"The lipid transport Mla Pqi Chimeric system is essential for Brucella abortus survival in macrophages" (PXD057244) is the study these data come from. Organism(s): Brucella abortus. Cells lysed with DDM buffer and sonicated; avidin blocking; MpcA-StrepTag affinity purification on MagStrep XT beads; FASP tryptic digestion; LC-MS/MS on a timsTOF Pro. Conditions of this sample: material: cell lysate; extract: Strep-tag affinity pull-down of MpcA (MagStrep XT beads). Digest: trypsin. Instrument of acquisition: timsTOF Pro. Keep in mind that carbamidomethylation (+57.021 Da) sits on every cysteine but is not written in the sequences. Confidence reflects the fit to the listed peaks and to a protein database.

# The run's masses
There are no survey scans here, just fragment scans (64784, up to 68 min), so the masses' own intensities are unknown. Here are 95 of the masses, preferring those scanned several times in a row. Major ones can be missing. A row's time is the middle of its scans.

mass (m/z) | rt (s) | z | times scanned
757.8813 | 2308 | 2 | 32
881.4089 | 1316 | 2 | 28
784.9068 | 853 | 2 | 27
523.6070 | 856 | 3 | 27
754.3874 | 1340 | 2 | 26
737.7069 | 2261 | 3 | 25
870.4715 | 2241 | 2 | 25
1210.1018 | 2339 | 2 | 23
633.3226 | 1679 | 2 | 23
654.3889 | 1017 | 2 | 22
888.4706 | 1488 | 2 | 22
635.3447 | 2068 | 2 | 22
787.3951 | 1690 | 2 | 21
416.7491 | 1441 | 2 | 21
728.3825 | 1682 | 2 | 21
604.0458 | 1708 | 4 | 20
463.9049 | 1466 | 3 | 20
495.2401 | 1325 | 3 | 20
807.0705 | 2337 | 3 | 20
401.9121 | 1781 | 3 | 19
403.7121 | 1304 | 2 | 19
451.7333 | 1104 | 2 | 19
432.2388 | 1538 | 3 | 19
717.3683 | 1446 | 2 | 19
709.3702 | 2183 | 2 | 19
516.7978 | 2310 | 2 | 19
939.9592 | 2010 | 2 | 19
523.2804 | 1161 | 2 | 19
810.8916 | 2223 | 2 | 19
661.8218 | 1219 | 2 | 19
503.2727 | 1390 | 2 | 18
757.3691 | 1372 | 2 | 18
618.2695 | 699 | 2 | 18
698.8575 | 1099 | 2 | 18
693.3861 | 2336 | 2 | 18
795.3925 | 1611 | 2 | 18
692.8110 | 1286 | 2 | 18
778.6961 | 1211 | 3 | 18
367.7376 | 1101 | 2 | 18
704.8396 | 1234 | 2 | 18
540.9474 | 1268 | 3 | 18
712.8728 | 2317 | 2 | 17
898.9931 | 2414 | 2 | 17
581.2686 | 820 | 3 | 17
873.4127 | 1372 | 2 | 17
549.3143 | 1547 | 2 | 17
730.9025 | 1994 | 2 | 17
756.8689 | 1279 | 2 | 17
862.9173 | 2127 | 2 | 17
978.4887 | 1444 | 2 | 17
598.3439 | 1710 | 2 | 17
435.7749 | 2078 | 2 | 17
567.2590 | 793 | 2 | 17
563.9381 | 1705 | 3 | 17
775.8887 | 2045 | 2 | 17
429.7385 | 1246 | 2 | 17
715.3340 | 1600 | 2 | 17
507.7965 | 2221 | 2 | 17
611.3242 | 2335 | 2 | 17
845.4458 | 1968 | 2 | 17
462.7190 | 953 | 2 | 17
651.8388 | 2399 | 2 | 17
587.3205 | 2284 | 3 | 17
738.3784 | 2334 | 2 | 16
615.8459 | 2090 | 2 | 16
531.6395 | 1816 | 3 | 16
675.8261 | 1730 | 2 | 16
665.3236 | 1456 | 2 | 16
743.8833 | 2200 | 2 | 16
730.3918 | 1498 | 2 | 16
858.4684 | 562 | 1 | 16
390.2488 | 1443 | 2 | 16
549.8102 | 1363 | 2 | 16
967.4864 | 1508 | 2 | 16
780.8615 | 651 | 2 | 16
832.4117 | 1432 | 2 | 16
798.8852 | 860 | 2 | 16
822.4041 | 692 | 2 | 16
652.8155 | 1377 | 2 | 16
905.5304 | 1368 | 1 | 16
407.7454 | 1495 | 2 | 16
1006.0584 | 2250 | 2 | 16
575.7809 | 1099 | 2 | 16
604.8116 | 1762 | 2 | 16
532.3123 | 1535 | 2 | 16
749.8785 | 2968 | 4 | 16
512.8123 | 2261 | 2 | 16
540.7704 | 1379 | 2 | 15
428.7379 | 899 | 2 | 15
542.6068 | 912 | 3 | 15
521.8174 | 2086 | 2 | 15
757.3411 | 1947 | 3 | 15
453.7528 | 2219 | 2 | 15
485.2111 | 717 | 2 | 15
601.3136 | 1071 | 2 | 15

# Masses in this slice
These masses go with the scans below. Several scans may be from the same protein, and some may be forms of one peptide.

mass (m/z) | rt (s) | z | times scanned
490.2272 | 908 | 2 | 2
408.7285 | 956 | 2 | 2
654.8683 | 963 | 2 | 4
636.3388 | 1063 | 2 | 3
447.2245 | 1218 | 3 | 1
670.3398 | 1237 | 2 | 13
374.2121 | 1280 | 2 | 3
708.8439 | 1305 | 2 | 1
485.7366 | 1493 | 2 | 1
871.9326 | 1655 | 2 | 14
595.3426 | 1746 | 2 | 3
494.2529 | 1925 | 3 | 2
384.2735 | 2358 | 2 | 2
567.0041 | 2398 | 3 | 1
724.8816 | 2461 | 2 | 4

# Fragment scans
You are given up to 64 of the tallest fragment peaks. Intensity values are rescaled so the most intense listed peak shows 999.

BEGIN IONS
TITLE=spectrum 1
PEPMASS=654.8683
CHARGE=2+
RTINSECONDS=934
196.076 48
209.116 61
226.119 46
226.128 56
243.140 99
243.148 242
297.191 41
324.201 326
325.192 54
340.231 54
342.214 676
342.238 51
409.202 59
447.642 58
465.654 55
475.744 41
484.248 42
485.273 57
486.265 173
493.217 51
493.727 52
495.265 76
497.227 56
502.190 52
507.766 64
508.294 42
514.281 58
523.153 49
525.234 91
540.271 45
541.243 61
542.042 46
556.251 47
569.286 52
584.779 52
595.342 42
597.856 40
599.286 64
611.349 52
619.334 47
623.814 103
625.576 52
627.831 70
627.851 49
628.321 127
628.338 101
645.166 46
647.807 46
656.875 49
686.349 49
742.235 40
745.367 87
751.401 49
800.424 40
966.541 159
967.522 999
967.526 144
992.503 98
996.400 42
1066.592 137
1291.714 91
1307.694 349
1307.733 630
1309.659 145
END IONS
Peptide: unidentified

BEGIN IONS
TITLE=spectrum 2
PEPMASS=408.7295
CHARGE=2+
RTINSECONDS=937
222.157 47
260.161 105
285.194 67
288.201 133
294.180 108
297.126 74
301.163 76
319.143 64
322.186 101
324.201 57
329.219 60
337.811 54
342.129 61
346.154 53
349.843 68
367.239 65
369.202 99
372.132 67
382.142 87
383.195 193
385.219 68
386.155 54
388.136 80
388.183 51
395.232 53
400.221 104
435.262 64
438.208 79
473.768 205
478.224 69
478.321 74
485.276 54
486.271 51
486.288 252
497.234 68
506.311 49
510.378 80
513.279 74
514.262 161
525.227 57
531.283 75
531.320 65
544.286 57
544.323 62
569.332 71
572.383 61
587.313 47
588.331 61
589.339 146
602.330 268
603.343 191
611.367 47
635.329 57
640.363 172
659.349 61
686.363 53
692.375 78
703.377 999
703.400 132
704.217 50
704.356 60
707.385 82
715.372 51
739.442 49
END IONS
Peptide: ITANELR
Estimated probability: 90%
Close rivals: -
Fragment ions: 288.201 = y2, 531.283 = y4, 602.330 = y5, 703.377 = y6, 400.221 = b4, 513.279 = y4-H2O, 514.262 = y4-NH3, 383.195 = b4-NH3

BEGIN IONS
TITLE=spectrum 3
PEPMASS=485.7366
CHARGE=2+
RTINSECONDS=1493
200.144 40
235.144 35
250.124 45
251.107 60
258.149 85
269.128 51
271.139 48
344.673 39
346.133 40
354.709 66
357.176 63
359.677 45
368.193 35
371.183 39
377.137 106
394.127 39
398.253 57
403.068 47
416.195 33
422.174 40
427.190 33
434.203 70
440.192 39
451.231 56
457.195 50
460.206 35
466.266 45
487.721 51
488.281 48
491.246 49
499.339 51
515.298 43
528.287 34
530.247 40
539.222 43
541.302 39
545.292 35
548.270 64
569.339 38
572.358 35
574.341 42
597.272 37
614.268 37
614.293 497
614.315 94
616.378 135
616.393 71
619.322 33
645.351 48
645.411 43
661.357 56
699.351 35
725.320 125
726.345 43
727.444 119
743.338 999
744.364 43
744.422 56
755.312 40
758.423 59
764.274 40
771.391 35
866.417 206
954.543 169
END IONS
Peptide: NIEYFER
Estimated probability: 90%
Close rivals: -
Fragment ions: 451.231 = y3, 614.293 = y4, 743.338 = y5, 357.176 = b3, 434.203 = y3-NH3, 597.272 = y4-NH3, 725.320 = y5-H2O

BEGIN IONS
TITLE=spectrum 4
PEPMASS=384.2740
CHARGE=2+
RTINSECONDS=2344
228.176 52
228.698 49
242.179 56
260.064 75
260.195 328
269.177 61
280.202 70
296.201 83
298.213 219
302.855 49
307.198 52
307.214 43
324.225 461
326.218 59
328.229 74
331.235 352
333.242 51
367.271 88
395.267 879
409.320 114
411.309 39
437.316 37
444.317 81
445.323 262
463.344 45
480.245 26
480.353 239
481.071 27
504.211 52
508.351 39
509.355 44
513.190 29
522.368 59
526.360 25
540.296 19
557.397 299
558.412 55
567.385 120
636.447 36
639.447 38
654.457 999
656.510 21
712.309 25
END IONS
Peptide: LPLLALK
Estimated probability: 98%
Close rivals: -
Fragment ions: 260.195 = y2, 331.235 = y3, 444.317 = y4, 557.397 = y5, 654.457 = y6, 324.225 = b3, 437.316 = b4, 508.351 = b5, 409.320 = a4, 480.353 = a5, 298.213 = int LLA, 395.267 = int PLLA

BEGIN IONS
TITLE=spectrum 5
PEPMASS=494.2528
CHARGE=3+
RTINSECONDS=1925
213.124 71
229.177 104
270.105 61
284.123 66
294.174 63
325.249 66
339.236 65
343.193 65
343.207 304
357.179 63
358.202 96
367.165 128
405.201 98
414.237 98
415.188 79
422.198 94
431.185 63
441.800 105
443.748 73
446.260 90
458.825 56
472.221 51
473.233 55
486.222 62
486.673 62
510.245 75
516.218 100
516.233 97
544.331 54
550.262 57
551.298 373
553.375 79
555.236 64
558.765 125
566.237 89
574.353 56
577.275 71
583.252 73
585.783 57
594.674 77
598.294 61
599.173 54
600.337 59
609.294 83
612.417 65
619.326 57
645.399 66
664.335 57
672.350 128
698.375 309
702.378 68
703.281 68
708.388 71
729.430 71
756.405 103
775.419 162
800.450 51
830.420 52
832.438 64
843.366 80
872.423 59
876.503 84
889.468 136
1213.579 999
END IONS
Peptide: GPLPADTMFHAPAR
Estimated probability: 90%
Close rivals: -
Fragment ions: 343.207 = y3, 551.298 = y5, 698.375 = y6, 558.765 = y10^2, 1213.579 = y11, 550.262 = y10-NH3^2, 598.294 = y11-H2O^2, 609.294 = b12-H2O^2, 284.123 = int PAD

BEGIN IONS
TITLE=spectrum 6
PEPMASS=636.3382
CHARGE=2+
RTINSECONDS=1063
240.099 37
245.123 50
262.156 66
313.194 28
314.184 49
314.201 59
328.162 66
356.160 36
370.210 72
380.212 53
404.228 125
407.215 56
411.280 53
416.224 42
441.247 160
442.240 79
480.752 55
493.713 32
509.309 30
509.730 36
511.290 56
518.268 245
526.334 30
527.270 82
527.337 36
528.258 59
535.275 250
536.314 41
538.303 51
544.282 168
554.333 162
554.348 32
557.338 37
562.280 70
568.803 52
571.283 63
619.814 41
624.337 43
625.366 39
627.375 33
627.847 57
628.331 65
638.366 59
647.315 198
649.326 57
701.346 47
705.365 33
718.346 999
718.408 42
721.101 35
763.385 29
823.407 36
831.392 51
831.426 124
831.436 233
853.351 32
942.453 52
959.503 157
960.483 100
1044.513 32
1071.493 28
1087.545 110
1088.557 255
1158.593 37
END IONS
Peptide: LAQQLAENAASR
Estimated probability: 99%
Close rivals: -
Fragment ions: 262.156 = y2, 404.228 = y4, 518.268 = y5, 647.315 = y6, 718.346 = y7, 831.436 = y8, 416.224 = y8^2, 959.503 = y9, 1087.545 = y10, 544.282 = y10^2, 1158.593 = y11, 313.194 = b3, 441.247 = b4, 554.333 = b5, 625.366 = b6, 245.123 = y2-NH3, 407.215 = y8-H2O^2, 942.453 = y9-NH3, 535.275 = y10-H2O^2, 571.283 = y11-NH3^2, 536.314 = b5-H2O, 526.334 = a5, 328.162 = int AQQ, 370.210 = int QQL

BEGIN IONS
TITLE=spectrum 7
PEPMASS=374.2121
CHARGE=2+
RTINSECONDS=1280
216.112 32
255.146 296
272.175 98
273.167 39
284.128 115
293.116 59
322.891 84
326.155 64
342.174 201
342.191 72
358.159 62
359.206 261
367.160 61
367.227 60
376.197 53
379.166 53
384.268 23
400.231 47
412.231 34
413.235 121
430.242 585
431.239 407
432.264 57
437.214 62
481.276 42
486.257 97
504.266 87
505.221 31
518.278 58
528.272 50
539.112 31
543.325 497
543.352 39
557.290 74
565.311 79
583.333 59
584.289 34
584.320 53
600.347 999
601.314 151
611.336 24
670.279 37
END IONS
Peptide: FGIASPR
Estimated probability: 99%
Close rivals: -
Fragment ions: 272.175 = y2, 359.206 = y3, 430.242 = y4, 543.325 = y5, 600.347 = y6, 255.146 = y2-NH3, 342.174 = y3-NH3, 412.231 = y4-H2O

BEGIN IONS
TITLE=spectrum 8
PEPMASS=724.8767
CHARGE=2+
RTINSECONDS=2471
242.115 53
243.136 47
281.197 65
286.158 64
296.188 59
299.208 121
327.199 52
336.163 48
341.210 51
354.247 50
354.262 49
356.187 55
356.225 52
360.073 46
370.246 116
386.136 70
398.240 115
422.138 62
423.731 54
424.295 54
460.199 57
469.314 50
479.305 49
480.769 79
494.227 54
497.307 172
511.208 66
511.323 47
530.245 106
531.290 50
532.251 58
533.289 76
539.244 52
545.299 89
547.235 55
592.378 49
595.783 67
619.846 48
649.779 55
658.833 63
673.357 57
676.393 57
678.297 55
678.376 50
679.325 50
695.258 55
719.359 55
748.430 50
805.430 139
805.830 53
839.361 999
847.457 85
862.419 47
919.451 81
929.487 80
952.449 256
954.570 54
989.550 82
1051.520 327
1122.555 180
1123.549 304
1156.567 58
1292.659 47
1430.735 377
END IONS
Peptide: GVGIAVLPDYMADK
Estimated probability: 90%
Close rivals: -
Fragment ions: 839.361 = y7, 952.449 = y8, 1051.520 = y9, 1122.555 = y10, 1292.659 = y12, 327.199 = b4, 398.240 = b5, 497.307 = b6, 479.305 = b6-H2O, 592.378 = b7-H2O, 299.208 = a4, 370.246 = a5, 469.314 = a6

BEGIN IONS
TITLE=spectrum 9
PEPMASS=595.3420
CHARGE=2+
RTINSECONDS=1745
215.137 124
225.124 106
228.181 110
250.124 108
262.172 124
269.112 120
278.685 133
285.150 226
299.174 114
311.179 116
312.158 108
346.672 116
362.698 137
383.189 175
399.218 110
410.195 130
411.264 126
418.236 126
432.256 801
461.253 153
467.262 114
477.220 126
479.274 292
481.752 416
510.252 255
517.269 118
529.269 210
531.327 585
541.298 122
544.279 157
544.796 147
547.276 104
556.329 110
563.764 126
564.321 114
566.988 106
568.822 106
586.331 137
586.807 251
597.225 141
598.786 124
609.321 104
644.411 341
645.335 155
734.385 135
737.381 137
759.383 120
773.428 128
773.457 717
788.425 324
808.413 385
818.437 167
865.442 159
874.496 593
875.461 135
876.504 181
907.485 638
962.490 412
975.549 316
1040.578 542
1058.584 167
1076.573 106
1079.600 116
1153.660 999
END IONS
Peptide: LTTTEIVAVSR
Estimated probability: 99%
Close rivals: -
Fragment ions: 432.256 = y4, 531.327 = y5, 644.411 = y6, 773.457 = y7, 874.496 = y8, 975.549 = y9, 1076.573 = y10, 215.137 = b2, 479.274 = y9-H2O^2, 1058.584 = y10-H2O, 399.218 = b4-H2O, 586.331 = p-H2O^2

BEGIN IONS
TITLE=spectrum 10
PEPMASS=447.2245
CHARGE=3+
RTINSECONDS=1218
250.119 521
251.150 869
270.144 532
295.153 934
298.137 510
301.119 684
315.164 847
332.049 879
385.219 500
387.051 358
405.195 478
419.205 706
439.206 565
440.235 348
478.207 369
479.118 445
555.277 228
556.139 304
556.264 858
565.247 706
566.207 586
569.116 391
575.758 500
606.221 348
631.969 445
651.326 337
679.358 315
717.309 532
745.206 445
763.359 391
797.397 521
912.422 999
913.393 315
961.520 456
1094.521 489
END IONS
Peptide: LNSIDEIDQHR
Estimated probability: 90%
Close rivals: -
Fragment ions: 440.235 = y3, 797.397 = y6, 912.422 = y7, 315.164 = b3, 295.153 = y2-NH3, 651.326 = y5-NH3, 1094.521 = y9-H2O, 298.137 = b3-NH3

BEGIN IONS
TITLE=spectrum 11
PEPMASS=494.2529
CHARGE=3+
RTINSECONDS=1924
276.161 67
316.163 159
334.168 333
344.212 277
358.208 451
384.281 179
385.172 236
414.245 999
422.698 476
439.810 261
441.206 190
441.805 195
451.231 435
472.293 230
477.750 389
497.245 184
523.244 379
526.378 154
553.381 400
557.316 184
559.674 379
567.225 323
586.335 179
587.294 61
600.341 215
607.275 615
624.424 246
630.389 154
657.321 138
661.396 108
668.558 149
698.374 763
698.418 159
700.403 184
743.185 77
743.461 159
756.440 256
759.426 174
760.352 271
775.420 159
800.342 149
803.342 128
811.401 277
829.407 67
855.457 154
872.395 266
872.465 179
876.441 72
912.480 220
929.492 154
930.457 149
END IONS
Peptide: GPLPADTMFHAPAR
Estimated probability: 90%
Close rivals: -
Fragment ions: 414.245 = y4, 276.161 = y5^2, 698.374 = y6, 829.407 = y7, 523.244 = y9^2, 930.457 = b9

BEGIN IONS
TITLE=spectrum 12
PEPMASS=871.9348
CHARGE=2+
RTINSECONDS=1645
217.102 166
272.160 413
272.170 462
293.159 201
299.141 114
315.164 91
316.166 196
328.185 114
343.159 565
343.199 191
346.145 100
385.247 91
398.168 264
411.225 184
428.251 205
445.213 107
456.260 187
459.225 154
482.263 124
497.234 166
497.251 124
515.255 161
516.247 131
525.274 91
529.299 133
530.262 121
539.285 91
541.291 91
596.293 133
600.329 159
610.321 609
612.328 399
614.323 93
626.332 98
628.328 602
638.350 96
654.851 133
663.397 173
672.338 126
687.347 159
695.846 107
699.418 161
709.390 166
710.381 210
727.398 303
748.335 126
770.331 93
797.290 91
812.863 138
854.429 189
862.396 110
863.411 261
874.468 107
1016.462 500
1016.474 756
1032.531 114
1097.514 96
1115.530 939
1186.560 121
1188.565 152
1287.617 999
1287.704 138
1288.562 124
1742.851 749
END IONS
Peptide: unknown
Some peaks fit a peptide that may have been co-isolated: AGDVITAVNGETVQDPR/2 at m/z 871.44, with 272.170 = y2, 343.159 = b4, 515.255 = y4, 614.323 = y5, 628.328 = b7, 727.398 = b8

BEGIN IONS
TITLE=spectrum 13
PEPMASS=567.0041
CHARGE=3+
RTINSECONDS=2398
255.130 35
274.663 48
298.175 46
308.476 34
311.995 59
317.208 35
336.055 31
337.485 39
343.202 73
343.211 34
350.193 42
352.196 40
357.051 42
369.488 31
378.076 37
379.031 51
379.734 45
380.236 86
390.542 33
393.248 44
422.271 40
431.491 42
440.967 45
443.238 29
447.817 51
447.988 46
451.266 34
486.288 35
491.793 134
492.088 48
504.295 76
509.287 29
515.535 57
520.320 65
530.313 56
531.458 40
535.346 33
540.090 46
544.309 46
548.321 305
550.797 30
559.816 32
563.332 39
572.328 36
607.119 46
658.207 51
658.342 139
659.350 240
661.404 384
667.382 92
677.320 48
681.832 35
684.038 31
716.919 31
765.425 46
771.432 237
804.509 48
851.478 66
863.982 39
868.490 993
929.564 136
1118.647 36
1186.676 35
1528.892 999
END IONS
Peptide: AVPVTIHIPLSEVPAR
Estimated probability: 90%
Close rivals: -
Fragment ions: 343.211 = y3, 658.342 = y6, 771.432 = y7, 868.490 = y8, 1118.647 = y10, 559.816 = y10^2, 1528.892 = y14, 851.478 = y8-NH3, 298.175 = int PVT, 352.196 = int TIH, 451.266 = int VTIH, 548.321 = int PVTIH, 661.404 = int PVTIHI

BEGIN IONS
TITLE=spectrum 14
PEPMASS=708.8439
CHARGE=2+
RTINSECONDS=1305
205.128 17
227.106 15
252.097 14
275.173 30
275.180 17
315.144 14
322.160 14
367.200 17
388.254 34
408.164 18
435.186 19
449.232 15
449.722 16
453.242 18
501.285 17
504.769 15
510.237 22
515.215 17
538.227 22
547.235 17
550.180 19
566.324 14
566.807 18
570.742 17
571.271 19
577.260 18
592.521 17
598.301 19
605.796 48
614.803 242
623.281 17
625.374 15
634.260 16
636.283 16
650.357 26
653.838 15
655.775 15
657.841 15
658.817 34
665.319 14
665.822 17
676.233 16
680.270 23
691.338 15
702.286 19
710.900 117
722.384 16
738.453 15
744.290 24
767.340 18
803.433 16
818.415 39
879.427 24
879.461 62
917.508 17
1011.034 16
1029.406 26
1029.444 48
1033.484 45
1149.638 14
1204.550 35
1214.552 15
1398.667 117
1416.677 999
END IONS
Peptide: TSPDHGTAFDIAGK
Estimated probability: 90%
Close rivals: -
Fragment ions: 275.173 = y3, 388.254 = y4, 650.357 = y6, 879.461 = y9, 614.803 = y12^2, 538.227 = b5, 767.340 = b8, 1029.444 = b10, 515.215 = b10^2, 605.796 = y12-H2O^2, 510.237 = a5, 1416.677 = p, 435.186 = int TAFD

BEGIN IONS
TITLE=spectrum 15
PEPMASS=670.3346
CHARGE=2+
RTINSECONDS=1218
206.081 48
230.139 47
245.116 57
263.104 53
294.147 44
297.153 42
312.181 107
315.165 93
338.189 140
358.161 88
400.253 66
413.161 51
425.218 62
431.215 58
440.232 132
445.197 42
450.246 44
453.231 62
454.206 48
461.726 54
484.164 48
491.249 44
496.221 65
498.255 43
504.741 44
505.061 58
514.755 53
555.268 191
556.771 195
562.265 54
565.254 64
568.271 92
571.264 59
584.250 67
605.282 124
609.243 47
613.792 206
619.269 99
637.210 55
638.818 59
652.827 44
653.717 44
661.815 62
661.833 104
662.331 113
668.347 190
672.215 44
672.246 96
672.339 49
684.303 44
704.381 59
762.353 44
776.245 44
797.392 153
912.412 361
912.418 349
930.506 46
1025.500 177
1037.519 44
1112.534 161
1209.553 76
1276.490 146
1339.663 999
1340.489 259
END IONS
Same neutral mass as scan 10, in a different charge state and at about the same time. The peaks in common include scan 10's b3, y3, y6 and y7.
Peptide: LNSIDEIDQHR
Estimated probability: 99%
Close rivals: -
Fragment ions: 312.181 = y2, 440.232 = y3, 555.268 = y4, 668.347 = y5, 797.392 = y6, 912.418 = y7, 1025.500 = y8, 1112.534 = y9, 556.771 = y9^2, 613.792 = y10^2, 315.165 = b3, 504.741 = y8-NH3^2, 1209.553 = y10-NH3, 605.282 = y10-NH3^2, 297.153 = b3-H2O, 661.815 = p-NH3^2, 1339.663 = p, 358.161 = int IDE, 445.197 = int SIDE

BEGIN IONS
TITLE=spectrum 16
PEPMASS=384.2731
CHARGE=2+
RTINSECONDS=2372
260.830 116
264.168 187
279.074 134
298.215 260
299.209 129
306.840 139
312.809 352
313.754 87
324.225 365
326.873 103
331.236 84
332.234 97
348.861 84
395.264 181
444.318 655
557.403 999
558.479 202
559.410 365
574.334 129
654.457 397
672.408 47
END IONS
The same precursor as scan 4 and at about the same time. Recurring here: scan 4's b3, y3, y4, y5 and y6.
Peptide: LPLLALK
Estimated probability: 95%
Close rivals: -
Fragment ions: 331.236 = y3, 444.318 = y4, 557.403 = y5, 654.457 = y6, 324.225 = b3, 298.215 = int LLA, 395.264 = int PLLA

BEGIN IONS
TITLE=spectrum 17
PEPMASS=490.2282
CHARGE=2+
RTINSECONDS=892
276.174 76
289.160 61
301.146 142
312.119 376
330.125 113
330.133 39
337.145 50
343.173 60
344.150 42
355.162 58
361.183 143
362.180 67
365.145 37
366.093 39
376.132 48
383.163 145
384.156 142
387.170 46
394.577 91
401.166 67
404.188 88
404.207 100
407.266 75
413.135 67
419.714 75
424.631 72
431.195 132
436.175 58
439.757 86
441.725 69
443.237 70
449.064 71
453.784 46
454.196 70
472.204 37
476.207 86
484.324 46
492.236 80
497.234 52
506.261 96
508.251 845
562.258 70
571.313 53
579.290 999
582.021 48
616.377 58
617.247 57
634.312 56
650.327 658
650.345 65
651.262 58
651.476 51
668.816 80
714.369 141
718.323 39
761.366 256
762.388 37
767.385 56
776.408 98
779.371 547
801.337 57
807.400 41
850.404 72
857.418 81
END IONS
Peptide: EAEAAFGER
Estimated probability: 99%
Close rivals: -
Fragment ions: 361.183 = y3, 508.251 = y4, 579.290 = y5, 650.327 = y6, 779.371 = y7, 850.404 = y8, 330.133 = b3, 401.166 = b4, 472.204 = b5, 343.173 = y3-H2O, 562.258 = y5-NH3, 761.366 = y7-H2O, 312.119 = b3-H2O, 454.196 = b5-H2O

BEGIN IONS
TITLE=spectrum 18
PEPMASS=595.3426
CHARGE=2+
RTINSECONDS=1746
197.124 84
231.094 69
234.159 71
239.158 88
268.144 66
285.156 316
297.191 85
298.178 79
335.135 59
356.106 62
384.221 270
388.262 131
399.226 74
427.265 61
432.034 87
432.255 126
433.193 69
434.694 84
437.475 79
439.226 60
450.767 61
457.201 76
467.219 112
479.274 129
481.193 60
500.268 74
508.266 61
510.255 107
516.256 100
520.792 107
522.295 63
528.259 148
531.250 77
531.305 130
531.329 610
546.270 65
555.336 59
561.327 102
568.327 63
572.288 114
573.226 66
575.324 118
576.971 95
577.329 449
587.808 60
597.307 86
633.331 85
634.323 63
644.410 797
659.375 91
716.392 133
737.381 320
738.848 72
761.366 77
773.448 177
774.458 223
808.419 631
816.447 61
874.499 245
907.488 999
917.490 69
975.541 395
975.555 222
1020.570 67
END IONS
The same precursor as scan 9 and at about the same time. The peaks in common include scan 9's y4, y5, y6, y7, y8 and y9.
Peptide: LTTTEIVAVSR
Estimated probability: 99%
Close rivals: -
Fragment ions: 432.255 = y4, 531.329 = y5, 644.410 = y6, 773.448 = y7, 874.499 = y8, 975.541 = y9, 546.270 = b5, 479.274 = y9-H2O^2, 298.178 = b3-H2O, 399.226 = b4-H2O, 528.259 = b5-H2O, 433.193 = int TTTE
Probably mixed in: NGIVAYDALQK/2 at m/z 596.32, with 285.156 = b3, 384.221 = b4, 737.381 = y6, 808.419 = y7, 907.488 = y8, 1020.570 = y9

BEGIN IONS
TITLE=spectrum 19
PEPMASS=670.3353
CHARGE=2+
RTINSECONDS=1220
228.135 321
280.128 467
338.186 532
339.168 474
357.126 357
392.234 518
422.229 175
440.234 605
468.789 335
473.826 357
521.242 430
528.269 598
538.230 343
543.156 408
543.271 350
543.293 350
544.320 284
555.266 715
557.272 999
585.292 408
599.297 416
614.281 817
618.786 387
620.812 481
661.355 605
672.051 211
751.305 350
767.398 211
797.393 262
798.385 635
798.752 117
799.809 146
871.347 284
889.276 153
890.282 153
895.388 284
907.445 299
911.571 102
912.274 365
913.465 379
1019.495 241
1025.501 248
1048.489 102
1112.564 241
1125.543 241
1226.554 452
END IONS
Same precursor as scan 15 and at about the same time. Recurring here: that scan's y3, y4, y6 and y8.
Peptide: LNSIDEIDQHR
Estimated probability: 99%
Close rivals: -
Fragment ions: 440.234 = y3, 555.266 = y4, 797.393 = y6, 1025.501 = y8, 1226.554 = y10, 228.135 = b2, 543.271 = b5, 422.229 = y3-H2O, 538.230 = y4-NH3, 895.388 = y7-NH3, 767.398 = b7-H2O

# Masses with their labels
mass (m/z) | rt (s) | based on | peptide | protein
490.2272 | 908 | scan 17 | EAEAAFGER | pdxA
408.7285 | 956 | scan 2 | ITANELR | pdxA
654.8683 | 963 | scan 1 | unknown | -
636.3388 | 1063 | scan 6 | LAQQLAENAASR | pdxA
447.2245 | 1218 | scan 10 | LNSIDEIDQHR | Transcriptional regulator, LysR family (Q57C15)
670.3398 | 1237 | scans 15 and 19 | LNSIDEIDQHR | Transcriptional regulator, LysR family (Q57C15)
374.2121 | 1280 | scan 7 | FGIASPR | pdxA
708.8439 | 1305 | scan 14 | TSPDHGTAFDIAGK | pdxA
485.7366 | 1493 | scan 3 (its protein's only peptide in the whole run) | NIEYFER | histidine kinase (Q57F60) (rests on one peptide)
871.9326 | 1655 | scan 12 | unknown | -
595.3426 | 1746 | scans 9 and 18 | LTTTEIVAVSR | pdxA
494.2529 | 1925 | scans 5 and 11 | GPLPADTMFHAPAR | pdxA
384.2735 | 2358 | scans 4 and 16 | LPLLALK | pdxA
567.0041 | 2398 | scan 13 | AVPVTIHIPLSEVPAR | pdxA
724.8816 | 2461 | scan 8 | GVGIAVLPDYMADK | Transcriptional regulator, LysR family (Q57C15)

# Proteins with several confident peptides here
- Scans 2, 4, 5, 6, 7, 9, 11, 13, 14, 16, 17 and 18: 9 peptides of 4-hydroxythreonine-4-phosphate dehydrogenase (pdxA, Q57E57). These scans cover residues 69-84, 170-203, 206-212, 252-265, 303-316 and 330-341 of its 343 residues.
- Scans 8, 10, 15 and 19: 2 peptides of Transcriptional regulator, LysR family (BruAb1_1491, Q57C15). These scans cover residues 181-191 and 239-252 of its 301 residues.